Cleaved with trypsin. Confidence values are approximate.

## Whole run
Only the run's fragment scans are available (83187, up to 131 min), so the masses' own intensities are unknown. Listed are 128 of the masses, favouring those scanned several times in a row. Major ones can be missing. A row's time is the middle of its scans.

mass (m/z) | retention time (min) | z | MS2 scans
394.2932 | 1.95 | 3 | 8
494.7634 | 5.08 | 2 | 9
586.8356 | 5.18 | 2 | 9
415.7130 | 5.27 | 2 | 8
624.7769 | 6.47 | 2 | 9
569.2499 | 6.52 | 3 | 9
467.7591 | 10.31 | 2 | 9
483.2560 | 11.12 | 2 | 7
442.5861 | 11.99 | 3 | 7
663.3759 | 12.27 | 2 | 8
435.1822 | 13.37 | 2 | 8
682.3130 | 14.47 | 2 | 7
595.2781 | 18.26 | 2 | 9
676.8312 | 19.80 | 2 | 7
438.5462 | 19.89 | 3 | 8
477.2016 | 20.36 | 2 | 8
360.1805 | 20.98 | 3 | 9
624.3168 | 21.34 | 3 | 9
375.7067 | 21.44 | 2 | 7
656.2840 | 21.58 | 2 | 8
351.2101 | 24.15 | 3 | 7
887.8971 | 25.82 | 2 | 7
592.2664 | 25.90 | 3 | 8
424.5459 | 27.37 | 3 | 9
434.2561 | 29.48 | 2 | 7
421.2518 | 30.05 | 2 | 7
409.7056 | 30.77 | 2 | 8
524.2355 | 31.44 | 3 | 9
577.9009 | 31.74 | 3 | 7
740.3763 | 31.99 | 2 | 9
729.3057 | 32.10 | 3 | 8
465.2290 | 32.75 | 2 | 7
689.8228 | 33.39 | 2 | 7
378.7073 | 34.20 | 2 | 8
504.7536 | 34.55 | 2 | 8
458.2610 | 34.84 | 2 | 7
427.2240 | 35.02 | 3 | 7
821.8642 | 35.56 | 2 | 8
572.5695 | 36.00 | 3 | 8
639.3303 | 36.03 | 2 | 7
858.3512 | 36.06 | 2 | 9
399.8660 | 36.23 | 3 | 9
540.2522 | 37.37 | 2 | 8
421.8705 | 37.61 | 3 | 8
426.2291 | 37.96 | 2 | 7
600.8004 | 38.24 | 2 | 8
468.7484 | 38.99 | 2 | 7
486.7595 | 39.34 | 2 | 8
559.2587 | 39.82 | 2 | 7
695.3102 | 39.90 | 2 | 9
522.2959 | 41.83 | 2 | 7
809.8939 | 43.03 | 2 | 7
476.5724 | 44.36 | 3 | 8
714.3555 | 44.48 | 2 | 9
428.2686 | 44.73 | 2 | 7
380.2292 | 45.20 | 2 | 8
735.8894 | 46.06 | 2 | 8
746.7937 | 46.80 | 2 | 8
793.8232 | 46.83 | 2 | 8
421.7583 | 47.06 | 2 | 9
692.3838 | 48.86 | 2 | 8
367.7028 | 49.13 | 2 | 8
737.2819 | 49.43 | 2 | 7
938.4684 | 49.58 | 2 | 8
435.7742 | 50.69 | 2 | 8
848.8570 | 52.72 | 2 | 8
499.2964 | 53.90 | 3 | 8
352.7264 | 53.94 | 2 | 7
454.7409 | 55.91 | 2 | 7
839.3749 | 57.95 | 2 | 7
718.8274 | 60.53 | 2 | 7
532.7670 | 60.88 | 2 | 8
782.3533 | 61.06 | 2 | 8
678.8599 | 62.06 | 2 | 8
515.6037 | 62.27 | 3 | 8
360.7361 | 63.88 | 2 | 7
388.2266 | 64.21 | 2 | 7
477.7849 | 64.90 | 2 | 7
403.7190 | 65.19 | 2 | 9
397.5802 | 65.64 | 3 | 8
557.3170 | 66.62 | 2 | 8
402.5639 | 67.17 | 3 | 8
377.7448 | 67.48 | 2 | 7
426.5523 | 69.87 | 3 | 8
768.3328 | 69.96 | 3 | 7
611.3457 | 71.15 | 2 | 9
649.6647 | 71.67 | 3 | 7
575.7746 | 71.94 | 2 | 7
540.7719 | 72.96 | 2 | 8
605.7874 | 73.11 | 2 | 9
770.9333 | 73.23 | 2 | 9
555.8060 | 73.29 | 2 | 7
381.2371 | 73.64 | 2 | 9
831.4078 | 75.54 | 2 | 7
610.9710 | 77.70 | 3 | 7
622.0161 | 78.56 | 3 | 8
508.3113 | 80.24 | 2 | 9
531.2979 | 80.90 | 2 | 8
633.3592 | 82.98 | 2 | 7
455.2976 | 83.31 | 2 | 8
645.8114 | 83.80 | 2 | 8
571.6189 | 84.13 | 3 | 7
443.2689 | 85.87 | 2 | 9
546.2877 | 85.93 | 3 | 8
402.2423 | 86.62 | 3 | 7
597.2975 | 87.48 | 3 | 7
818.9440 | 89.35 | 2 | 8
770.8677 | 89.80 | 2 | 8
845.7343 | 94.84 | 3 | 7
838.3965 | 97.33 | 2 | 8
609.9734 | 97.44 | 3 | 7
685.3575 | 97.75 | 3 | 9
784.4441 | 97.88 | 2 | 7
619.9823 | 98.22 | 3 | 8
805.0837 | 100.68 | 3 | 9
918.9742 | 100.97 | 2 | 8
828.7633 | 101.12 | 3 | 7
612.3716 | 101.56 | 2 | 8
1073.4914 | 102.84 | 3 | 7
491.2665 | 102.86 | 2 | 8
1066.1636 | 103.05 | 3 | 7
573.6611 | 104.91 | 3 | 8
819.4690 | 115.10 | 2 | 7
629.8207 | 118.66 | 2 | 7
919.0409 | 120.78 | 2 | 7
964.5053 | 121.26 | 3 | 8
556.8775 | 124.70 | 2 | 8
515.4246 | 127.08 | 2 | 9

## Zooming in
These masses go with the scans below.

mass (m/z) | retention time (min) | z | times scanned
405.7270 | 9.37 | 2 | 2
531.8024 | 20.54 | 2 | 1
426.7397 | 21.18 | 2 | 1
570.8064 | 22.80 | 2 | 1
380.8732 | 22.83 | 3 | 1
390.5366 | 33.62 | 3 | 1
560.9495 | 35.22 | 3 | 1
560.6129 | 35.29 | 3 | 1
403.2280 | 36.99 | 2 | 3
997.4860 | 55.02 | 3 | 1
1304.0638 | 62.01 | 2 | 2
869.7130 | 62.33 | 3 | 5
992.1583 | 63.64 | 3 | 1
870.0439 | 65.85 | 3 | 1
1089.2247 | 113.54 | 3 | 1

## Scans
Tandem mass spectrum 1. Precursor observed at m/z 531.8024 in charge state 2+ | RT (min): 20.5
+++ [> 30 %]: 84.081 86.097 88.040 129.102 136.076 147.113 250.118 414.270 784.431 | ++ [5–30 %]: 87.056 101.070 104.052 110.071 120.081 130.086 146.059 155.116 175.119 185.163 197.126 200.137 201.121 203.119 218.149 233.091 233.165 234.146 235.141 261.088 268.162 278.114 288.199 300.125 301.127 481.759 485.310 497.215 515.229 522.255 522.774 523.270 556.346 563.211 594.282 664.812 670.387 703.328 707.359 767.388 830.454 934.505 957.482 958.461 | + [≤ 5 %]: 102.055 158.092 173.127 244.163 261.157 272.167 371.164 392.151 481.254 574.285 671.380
ID: KGAVLTQMSK (probable)
Identified fragments: 147.113 (y(1)), 234.146 (y(2)), 594.282 (y(5)), 934.505 (y(9)), 129.102 (y(1)-H2O), 130.086 (y(1)-NH3), 84.081 (imm. K-NH3), 86.097 (imm. L/I), 101.070 (imm. Q), 104.052 (imm. M)

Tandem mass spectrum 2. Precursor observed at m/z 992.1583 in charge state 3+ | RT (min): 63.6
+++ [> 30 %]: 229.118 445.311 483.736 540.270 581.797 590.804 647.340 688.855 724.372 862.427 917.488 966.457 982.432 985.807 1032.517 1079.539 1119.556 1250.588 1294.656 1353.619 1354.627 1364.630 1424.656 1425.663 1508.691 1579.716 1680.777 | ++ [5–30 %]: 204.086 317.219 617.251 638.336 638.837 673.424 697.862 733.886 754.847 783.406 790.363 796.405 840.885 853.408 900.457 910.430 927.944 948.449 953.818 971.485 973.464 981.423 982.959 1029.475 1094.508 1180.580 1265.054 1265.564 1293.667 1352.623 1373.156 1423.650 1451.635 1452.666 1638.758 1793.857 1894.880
ID: DLGTGKEQHITITAGSNMSDDEIDKAVK selected as M+1 (confident)
Identified fragments: 317.219 (y(3)), 445.311 (y(4)), 673.424 (y(6)), 917.488 (y(8)), 1032.517 (y(9)), 1119.556 (y(10)), 1250.588 (y(11)), 1364.630 (y(12)), 1451.635 (y(13)), 1508.691 (y(14)), 754.847 (y(14)^2+), 1579.716 (y(15)), 790.363 (y(15)^2+), 1680.777 (y(16)), 840.885 (y(16)^2+), 1793.857 (y(17)), 1894.880 (y(18)), 1373.156 (y(26)^2+), 229.118 (b(2)), 966.457 (b(9)), 483.736 (b(9)^2+), 1079.539 (b(10)), 540.270 (b(10)^2+), 1180.580 (b(11)), 590.804 (b(11)^2+), 1293.667 (b(12)), 647.340 (b(12)^2+), 697.862 (b(13)^2+), 862.427 (b(17)^2+), 927.944 (b(18)^2+), 971.485 (b(19)^2+), 1265.054 (b(24)^2+), 900.457 (y(8)-NH3), 948.449 (b(9)-H2O), 581.797 (b(11)-H2O^2+), 638.336 (b(12)-H2O^2+), 638.837 (b(12)-NH3^2+), 688.855 (b(13)-H2O^2+), 724.372 (b(14)-H2O^2+), 796.405 (b(16)-H2O^2+), 853.408 (b(17)-H2O^2+), 985.807 (precursor-H2O^3+), 1265.564 (b(24)^2+ iso1)

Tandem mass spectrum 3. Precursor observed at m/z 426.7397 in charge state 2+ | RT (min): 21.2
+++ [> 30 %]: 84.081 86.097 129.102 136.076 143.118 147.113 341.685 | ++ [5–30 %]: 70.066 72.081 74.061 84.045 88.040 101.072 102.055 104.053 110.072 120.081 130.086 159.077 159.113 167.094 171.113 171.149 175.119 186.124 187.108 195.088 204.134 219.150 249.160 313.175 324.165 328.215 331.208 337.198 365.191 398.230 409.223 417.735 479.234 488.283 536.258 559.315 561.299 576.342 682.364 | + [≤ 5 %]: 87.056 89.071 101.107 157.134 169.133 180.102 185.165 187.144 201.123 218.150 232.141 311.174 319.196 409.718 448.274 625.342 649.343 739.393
ID: GLGHGNLGK (confident)
Identified fragments: 147.113 (y(1)), 204.134 (y(2)), 488.283 (y(5)), 625.342 (y(6)), 313.175 (y(6)^2+), 682.364 (y(7)), 341.685 (y(7)^2+), 398.230 (y(8)^2+), 171.113 (b(2)), 365.191 (b(4)), 536.258 (b(6)), 649.343 (b(7)), 129.102 (y(1)-H2O), 130.086 (y(1)-NH3), 186.124 (y(2)-H2O), 187.108 (y(2)-NH3), 143.118 (a(2)), 337.198 (a(4)), 417.735 (precursor-H2O^2+), 167.094 (internal-GH-CO), 195.088 (internal-GH), 84.081 (imm. K-NH3), 86.097 (imm. L/I), 87.056 (imm. N), 101.107 (imm. K), 110.072 (imm. H)

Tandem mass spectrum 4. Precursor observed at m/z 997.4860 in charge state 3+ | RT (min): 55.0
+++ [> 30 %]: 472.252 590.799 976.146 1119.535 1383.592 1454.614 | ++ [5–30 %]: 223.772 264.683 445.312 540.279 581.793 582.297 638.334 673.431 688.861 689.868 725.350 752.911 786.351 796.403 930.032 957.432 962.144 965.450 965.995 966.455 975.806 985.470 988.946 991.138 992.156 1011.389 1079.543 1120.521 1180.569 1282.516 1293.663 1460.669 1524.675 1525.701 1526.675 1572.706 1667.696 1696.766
ID: DLGTGKEQHITITAGSNM[Oxidation]SDDEIDKAVK selected as M+1 (probable)
Identified fragments: 445.312 (y(4)), 673.431 (y(6)), 1119.535 (y(10)), 1524.675 (y(14)), 1696.766 (y(16)), 966.455 (b(9)), 1079.543 (b(10)), 540.279 (b(10)^2+), 590.799 (b(11)^2+), 1293.663 (b(12)), 581.793 (b(11)-H2O^2+), 582.297 (b(11)-NH3^2+), 638.334 (b(12)-H2O^2+), 688.861 (b(13)-H2O^2+), 796.403 (b(16)-H2O^2+), 991.138 (precursor-H2O^3+)

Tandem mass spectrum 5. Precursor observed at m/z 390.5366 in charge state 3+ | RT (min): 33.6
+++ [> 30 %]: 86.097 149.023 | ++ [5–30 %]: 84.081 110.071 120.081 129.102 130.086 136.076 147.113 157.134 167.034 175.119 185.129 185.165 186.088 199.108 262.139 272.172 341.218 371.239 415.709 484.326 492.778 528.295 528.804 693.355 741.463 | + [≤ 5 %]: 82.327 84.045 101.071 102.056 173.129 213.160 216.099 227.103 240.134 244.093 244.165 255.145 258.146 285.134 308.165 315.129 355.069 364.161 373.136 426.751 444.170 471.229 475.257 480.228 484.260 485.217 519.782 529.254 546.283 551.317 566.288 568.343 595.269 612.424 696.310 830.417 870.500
ID: IPEHFANVDK (confident)
Identified fragments: 147.113 (y(1)), 262.139 (y(2)), 475.257 (y(4)), 546.283 (y(5)), 693.355 (y(6)), 830.417 (y(7)), 415.709 (y(7)^2+), 480.228 (y(8)^2+), 129.102 (y(1)-H2O), 130.086 (y(1)-NH3), 529.254 (y(5)-NH3), 471.229 (y(8)-H2O^2+), 364.161 (internal-PEH), 696.310 (internal-PEHFAN), 84.045 (imm. E-H2O), 84.081 (imm. K-NH3), 86.097 (imm. L/I), 102.056 (imm. E), 110.071 (imm. H), 120.081 (imm. F)
Looks chimeric with: IANEEKLVPR/3 at m/z 390.23, with 175.119 (y(1)), 185.129 (b(2)), 272.172 (y(2)), 371.239 (y(3)), 484.326 (y(4)), 741.463 (y(6)), 870.500 (y(7))

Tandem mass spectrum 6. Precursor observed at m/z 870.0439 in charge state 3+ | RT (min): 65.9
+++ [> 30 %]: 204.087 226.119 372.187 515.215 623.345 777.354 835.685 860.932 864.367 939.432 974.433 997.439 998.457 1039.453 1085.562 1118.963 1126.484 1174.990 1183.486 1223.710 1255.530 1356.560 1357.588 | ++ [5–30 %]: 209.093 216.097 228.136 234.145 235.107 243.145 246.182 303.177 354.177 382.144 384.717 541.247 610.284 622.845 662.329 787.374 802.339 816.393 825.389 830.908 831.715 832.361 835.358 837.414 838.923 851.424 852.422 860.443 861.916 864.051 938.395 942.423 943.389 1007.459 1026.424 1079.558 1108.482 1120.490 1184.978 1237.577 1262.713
ID: NKEC[Carbamidomethyl]EAFIC[Carbamidomethyl]NC[Carbamidomethyl]DRN[Deamidated]AAIC[Carbamidomethyl]FSK (possible) or NKEC[Carbamidomethyl]EAFIC[Carbamidomethyl]N[Deamidated]C[Carbamidomethyl]DRNAAIC[Carbamidomethyl]FSK (unlikely)
Localization is not certain.
Identified fragments for the leading candidate: 234.145 (y(2)), 541.247 (y(4)), 974.433 (y(16)^2+), 1118.963 (y(18)^2+), 1183.486 (y(19)^2+), 243.145 (b(2)), 372.187 (b(3)), 226.119 (b(2)-NH3), 354.177 (b(3)-H2O), 864.367 (precursor-NH3^3+)

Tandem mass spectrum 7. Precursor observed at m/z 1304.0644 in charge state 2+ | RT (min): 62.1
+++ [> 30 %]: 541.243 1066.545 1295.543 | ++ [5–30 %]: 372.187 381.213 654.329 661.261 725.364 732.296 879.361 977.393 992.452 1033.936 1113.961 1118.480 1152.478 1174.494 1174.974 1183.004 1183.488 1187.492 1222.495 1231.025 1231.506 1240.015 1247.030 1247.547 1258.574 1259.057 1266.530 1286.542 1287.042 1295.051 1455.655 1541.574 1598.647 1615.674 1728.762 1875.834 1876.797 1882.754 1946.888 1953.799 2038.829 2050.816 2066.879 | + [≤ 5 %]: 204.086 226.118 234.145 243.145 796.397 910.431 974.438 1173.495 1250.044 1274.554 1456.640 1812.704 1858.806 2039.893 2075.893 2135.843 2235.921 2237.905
ID: NKEC[Carbamidomethyl]EAFIC[Carbamidomethyl]NC[Carbamidomethyl]DRNAAIC[Carbamidomethyl]FSK (confident)
Identified fragments: 234.145 (y(2)), 381.213 (y(3)), 541.243 (y(4)), 654.329 (y(5)), 725.364 (y(6)), 796.397 (y(7)), 910.431 (y(8)), 1066.545 (y(9)), 1455.655 (y(12)), 1615.674 (y(13)), 1728.762 (y(14)), 1875.834 (y(15)), 1946.888 (y(16)), 2075.893 (y(17)), 2235.921 (y(18)), 1118.480 (y(18)^2+), 1183.004 (y(19)^2+), 1247.030 (y(20)^2+), 243.145 (b(2)), 372.187 (b(3)), 661.261 (b(5)), 732.296 (b(6)), 879.361 (b(7)), 992.452 (b(8)), 1152.478 (b(9)), 1266.530 (b(10)), 1541.574 (b(12)), 1882.754 (b(15)), 1953.799 (b(16)), 977.393 (b(16)^2+), 2066.879 (b(17)), 1033.936 (b(17)^2+), 1113.961 (b(18)^2+), 1187.492 (b(19)^2+), 1231.025 (b(20)^2+), 1598.647 (y(13)-NH3), 1858.806 (y(15)-NH3), 1174.494 (y(19)-NH3^2+), 226.118 (b(2)-NH3), 974.438 (b(8)-H2O), 1222.495 (b(20)-NH3^2+), 1295.051 (precursor-H2O^2+), 1295.543 (precursor-NH3^2+)

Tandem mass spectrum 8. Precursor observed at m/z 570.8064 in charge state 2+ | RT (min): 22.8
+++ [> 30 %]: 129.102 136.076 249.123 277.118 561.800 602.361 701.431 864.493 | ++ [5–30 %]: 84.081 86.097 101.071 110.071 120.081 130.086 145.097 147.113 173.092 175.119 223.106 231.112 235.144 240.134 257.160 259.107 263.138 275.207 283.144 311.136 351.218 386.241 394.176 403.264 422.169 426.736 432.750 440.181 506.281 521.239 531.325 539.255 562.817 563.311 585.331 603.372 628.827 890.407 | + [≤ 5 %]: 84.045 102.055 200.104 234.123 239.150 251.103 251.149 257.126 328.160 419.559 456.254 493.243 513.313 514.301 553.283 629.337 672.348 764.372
ID: EFYVAQQKK (confident)
Identified fragments: 147.113 (y(1)), 275.207 (y(2)), 403.264 (y(3)), 531.325 (y(4)), 602.361 (y(5)), 701.431 (y(6)), 351.218 (y(6)^2+), 864.493 (y(7)), 432.750 (y(7)^2+), 506.281 (y(8)^2+), 277.118 (b(2)), 440.181 (b(3)), 539.255 (b(4)), 129.102 (y(1)-H2O), 130.086 (y(1)-NH3), 386.241 (y(3)-NH3), 513.313 (y(4)-H2O), 514.301 (y(4)-NH3), 585.331 (y(5)-NH3), 259.107 (b(2)-H2O), 422.169 (b(3)-H2O), 521.239 (b(4)-H2O), 102.055 (a(1)), 249.123 (a(2)), 561.800 (precursor-H2O^2+), 200.104 (internal-AQ), 235.144 (internal-YV-CO), 257.126 (internal-QQ), 257.160 (internal-QK), 263.138 (internal-YV), 283.144 (internal-FY-CO), 311.136 (internal-FY), 328.160 (internal-AQQ), 456.254 (internal-AQQK), 84.045 (imm. E-H2O), 84.081 (imm. K-NH3), 101.071 (imm. Q), 120.081 (imm. F), 136.076 (imm. Y)

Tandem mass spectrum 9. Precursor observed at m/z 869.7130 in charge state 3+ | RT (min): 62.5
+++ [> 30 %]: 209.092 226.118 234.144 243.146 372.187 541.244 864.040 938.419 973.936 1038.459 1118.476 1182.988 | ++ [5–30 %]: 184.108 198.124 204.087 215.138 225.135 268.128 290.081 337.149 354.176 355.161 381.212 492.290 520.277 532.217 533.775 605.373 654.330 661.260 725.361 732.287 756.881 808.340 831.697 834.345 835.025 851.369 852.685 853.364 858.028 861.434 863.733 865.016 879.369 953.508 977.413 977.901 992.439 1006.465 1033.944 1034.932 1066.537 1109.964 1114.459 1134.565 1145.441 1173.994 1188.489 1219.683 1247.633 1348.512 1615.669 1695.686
Same neutral mass as scan 7, in a different charge state and at about the same time. Shared peaks include that scan's y(3), y(4), y(5), y(6), y(9), y(13), y(18)^2+ and y(19)^2+.
ID: NKEC[Carbamidomethyl]EAFIC[Carbamidomethyl]NC[Carbamidomethyl]DRNAAIC[Carbamidomethyl]FSK (confident)
Identified fragments: 234.144 (y(2)), 381.212 (y(3)), 541.244 (y(4)), 654.330 (y(5)), 725.361 (y(6)), 1066.537 (y(9)), 533.775 (y(9)^2+), 1615.669 (y(13)), 808.340 (y(13)^2+), 938.419 (y(15)^2+), 973.936 (y(16)^2+), 1038.459 (y(17)^2+), 1118.476 (y(18)^2+), 1182.988 (y(19)^2+), 831.697 (y(20)^3+), 243.146 (b(2)), 372.187 (b(3)), 532.217 (b(4)), 661.260 (b(5)), 732.287 (b(6)), 879.369 (b(7)), 992.439 (b(8)), 977.413 (b(16)^2+), 1033.944 (b(17)^2+), 1109.964 (y(18)-NH3^2+), 1173.994 (y(19)-H2O^2+), 225.135 (b(2)-H2O), 226.118 (b(2)-NH3), 354.176 (b(3)-H2O), 355.161 (b(3)-NH3), 851.369 (a(7)), 864.040 (precursor-NH3^3+), 290.081 (internal-EC[Carbamidomethyl])

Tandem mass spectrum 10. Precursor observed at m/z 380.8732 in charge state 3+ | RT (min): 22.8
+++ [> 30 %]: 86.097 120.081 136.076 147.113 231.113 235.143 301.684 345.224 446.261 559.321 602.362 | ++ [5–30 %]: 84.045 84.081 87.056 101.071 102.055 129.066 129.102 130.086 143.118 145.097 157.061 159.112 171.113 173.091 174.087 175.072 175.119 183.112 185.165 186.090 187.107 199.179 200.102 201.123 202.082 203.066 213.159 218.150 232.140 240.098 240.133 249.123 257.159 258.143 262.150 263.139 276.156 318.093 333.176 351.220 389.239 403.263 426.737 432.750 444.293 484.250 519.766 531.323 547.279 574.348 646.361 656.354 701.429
Same neutral mass as scan 8, in a different charge state and at about the same time. Shared peaks include that scan's y(1), y(3), y(4), y(5), y(6), y(6)^2+ and y(7)^2+.
ID: EFYVAQQKK (confident)
Identified fragments: 147.113 (y(1)), 403.263 (y(3)), 531.323 (y(4)), 602.362 (y(5)), 301.684 (y(5)^2+), 701.429 (y(6)), 351.220 (y(6)^2+), 432.750 (y(7)^2+), 129.102 (y(1)-H2O), 130.086 (y(1)-NH3), 102.055 (a(1)), 249.123 (a(2)), 84.045 (imm. E-H2O), 84.081 (imm. K-NH3), 101.071 (imm. Q), 120.081 (imm. F), 136.076 (imm. Y)

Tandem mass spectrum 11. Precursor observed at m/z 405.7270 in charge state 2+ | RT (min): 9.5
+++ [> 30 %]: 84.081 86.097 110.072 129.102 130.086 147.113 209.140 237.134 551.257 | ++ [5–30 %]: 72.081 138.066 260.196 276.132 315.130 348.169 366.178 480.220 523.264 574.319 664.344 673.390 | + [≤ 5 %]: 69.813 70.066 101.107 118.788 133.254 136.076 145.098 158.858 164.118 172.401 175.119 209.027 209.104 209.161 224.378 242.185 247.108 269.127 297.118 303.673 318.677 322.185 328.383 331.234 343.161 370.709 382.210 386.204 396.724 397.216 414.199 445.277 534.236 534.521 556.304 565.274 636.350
ID: HVENALK (confident)
Identified fragments: 147.113 (y(1)), 260.196 (y(2)), 331.234 (y(3)), 445.277 (y(4)), 574.319 (y(5)), 673.390 (y(6)), 237.134 (b(2)), 366.178 (b(3)), 480.220 (b(4)), 551.257 (b(5)), 276.132 (b(5)^2+), 664.344 (b(6)), 129.102 (y(1)-H2O), 130.086 (y(1)-NH3), 242.185 (y(2)-H2O), 556.304 (y(5)-H2O), 348.169 (b(3)-H2O), 209.140 (a(2)), 523.264 (a(5)), 636.350 (a(6)), 396.724 (precursor-H2O^2+), 397.216 (precursor-NH3^2+), 297.118 (internal-ENA-H2O), 315.130 (internal-ENA), 343.161 (internal-VEN), 414.199 (internal-VENA), 72.081 (imm. V), 84.081 (imm. K-NH3), 86.097 (imm. L/I), 101.107 (imm. K), 110.072 (imm. H)

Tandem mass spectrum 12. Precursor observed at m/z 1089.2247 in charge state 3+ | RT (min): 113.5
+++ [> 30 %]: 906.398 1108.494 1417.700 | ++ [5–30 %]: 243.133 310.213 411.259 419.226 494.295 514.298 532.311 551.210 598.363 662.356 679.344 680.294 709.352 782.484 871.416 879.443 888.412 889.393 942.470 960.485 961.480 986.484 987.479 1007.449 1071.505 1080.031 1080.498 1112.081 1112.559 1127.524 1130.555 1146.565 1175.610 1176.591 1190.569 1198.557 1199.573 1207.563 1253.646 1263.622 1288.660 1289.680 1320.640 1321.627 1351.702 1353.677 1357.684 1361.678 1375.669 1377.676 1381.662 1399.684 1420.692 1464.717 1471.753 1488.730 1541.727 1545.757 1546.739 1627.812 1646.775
ID: FTIGIVDDVTNLSLETGAPLVTTPEGTTNC[Carbamidomethyl]K selected as M+2 (possible) or FTIGIVDDVTNLSLETGAPIVTTPEGTTNC[Carbamidomethyl]K selected as M+2 (possible)
Leucine and isoleucine cannot be told apart here.
Identified fragments for the leading candidate: 680.294 (y(6)), 906.398 (y(8)), 1007.449 (y(9)), 1108.494 (y(10)), 1207.563 (y(11)), 1320.640 (y(12)), 1417.700 (y(13)), 709.352 (y(13)^2+), 1488.730 (y(14)), 1545.757 (y(15)), 1646.775 (y(16)), 888.412 (y(17)^2+), 419.226 (b(4)), 532.311 (b(5)), 960.485 (b(9)), 1175.610 (b(11)), 1288.660 (b(12)), 1399.684 (y(13)-H2O), 514.298 (b(5)-H2O), 1357.684 (b(13)-H2O), 1471.753 (b(14)-NH3), 243.133 (internal-LE), 310.213 (internal-PLV), 411.259 (internal-PLVT)

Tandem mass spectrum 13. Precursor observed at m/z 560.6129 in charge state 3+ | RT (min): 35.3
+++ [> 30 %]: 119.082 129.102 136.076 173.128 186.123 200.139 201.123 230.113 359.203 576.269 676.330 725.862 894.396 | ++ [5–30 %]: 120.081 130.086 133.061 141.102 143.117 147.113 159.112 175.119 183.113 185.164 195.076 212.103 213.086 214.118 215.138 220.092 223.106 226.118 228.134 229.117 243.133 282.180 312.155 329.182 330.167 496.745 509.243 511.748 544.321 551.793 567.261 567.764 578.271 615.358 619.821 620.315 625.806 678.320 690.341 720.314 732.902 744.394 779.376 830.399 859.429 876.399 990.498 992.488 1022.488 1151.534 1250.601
ID: TQVTVEYDEAGKPSR (confident)
Identified fragments: 175.119 (y(1)), 359.203 (y(3)), 544.321 (y(5)), 615.358 (y(6)), 744.394 (y(7)), 859.429 (y(8)), 1022.488 (y(9)), 511.748 (y(9)^2+), 1151.534 (y(10)), 576.269 (y(10)^2+), 1250.601 (y(11)), 625.806 (y(11)^2+), 676.330 (y(12)^2+), 725.862 (y(13)^2+), 230.113 (b(2)), 329.182 (b(3)), 567.261 (y(10)-H2O^2+), 212.103 (b(2)-H2O), 213.086 (b(2)-NH3), 312.155 (b(3)-NH3), 173.128 (internal-VT-CO), 183.113 (internal-VT-H2O), 186.123 (internal-GK), 200.139 (internal-QV-CO), 201.123 (internal-VT), 228.134 (internal-QV), 229.117 (internal-VE), 330.167 (internal-TVE), 136.076 (imm. Y), 567.764 (y(10)-H2O^2+ iso1)

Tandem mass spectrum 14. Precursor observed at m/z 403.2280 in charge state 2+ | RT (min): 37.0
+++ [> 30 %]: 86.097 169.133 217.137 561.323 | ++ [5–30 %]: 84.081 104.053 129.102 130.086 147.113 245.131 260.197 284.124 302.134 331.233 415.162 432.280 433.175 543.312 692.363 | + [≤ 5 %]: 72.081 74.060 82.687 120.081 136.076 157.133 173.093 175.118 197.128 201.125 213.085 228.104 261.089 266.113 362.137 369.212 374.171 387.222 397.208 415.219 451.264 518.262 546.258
ID: LMETAIK (confident)
Identified fragments: 147.113 (y(1)), 260.197 (y(2)), 331.233 (y(3)), 432.280 (y(4)), 561.323 (y(5)), 692.363 (y(6)), 245.131 (b(2)), 374.171 (b(3)), 546.258 (b(5)), 129.102 (y(1)-H2O), 130.086 (y(1)-NH3), 543.312 (y(5)-H2O), 217.137 (a(2)), 518.262 (a(5)), 173.093 (internal-TA), 261.089 (internal-ME), 284.124 (internal-ETA-H2O), 302.134 (internal-ETA), 362.137 (internal-MET), 415.219 (internal-ETAI), 433.175 (internal-META), 74.060 (imm. T), 84.081 (imm. K-NH3), 86.097 (imm. L/I), 104.053 (imm. M)

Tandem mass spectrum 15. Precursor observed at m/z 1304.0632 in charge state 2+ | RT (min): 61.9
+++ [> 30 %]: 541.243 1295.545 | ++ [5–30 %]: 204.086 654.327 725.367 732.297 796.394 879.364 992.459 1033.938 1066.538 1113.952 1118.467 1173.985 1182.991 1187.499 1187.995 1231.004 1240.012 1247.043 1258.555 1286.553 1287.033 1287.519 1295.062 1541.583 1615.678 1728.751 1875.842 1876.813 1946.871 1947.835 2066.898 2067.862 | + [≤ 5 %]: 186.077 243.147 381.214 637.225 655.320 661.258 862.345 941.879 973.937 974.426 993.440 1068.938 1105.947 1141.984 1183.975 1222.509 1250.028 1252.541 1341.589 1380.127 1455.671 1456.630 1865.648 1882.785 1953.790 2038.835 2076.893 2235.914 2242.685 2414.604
The same precursor as scan 7 and at about the same time. Shared peaks include scan 7's y(13), y(14), y(15), y(16), y(18), y(18)^2+, y(19)^2+ and y(20)^2+.
ID: NKEC[Carbamidomethyl]EAFIC[Carbamidomethyl]NC[Carbamidomethyl]DRNAAIC[Carbamidomethyl]FSK (confident)
Identified fragments: 381.214 (y(3)), 541.243 (y(4)), 654.327 (y(5)), 725.367 (y(6)), 796.394 (y(7)), 1066.538 (y(9)), 1341.589 (y(11)), 1455.671 (y(12)), 1615.678 (y(13)), 1728.751 (y(14)), 1875.842 (y(15)), 1946.871 (y(16)), 973.937 (y(16)^2+), 2235.914 (y(18)), 1118.467 (y(18)^2+), 1182.991 (y(19)^2+), 1247.043 (y(20)^2+), 243.147 (b(2)), 661.258 (b(5)), 732.297 (b(6)), 879.364 (b(7)), 992.459 (b(8)), 1541.583 (b(12)), 1882.785 (b(15)), 941.879 (b(15)^2+), 1953.790 (b(16)), 2066.898 (b(17)), 1033.938 (b(17)^2+), 1113.952 (b(18)^2+), 1187.499 (b(19)^2+), 1231.004 (b(20)^2+), 1173.985 (y(19)-H2O^2+), 862.345 (b(7)-NH3), 974.426 (b(8)-H2O), 1222.509 (b(20)-NH3^2+), 1295.062 (precursor-H2O^2+), 1295.545 (precursor-NH3^2+), 1187.995 (b(19)^2+ iso1)

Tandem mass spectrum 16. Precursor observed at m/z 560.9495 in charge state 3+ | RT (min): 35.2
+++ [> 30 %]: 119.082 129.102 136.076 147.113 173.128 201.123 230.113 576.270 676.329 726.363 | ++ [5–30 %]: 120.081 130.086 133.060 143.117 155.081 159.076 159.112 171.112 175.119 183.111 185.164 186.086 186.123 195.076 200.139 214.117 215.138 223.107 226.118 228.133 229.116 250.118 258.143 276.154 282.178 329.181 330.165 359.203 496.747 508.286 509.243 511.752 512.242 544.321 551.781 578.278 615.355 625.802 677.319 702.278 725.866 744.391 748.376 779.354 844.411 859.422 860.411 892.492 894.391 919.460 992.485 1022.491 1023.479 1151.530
ID: TQVTVEYDEAGKPSR selected as M+1 (confident)
Identified fragments: 175.119 (y(1)), 359.203 (y(3)), 544.321 (y(5)), 615.355 (y(6)), 744.391 (y(7)), 859.422 (y(8)), 1022.491 (y(9)), 511.752 (y(9)^2+), 1151.530 (y(10)), 576.270 (y(10)^2+), 625.802 (y(11)^2+), 676.329 (y(12)^2+), 725.866 (y(13)^2+), 230.113 (b(2)), 329.181 (b(3)), 330.165 (internal-TVE), 136.076 (imm. Y), 726.363 (y(13)^2+ iso1)

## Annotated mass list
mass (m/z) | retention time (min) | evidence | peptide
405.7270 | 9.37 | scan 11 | HVENALK
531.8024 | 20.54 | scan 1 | KGAVLTQMSK
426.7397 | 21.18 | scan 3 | GLGHGNLGK
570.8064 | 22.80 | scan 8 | EFYVAQQKK
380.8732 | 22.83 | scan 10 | EFYVAQQKK
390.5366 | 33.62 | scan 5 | IPEHFANVDK
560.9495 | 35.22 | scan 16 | TQVTVEYDEAGKPSR selected as M+1
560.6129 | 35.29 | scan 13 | TQVTVEYDEAGKPSR
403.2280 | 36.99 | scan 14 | LMETAIK
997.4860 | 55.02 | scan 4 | DLGTGKEQHITITAGSNM[Oxidation]SDDEIDKAVK selected as M+1
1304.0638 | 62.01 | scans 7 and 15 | NKEC[Carbamidomethyl]EAFIC[Carbamidomethyl]NC[Carbamidomethyl]DRNAAIC[Carbamidomethyl]FSK
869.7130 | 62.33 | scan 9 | NKEC[Carbamidomethyl]EAFIC[Carbamidomethyl]NC[Carbamidomethyl]DRNAAIC[Carbamidomethyl]FSK
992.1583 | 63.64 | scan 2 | DLGTGKEQHITITAGSNMSDDEIDKAVK selected as M+1
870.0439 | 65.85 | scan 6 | NKEC[Carbamidomethyl]EAFIC[Carbamidomethyl]NC[Carbamidomethyl]DRN[Deamidated]AAIC[Carbamidomethyl]FSK (only a guess)
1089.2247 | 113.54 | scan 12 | FTIGIVDDVTNLSLETGAPLVTTPEGTTNC[Carbamidomethyl]K selected as M+2 (I or L uncertain)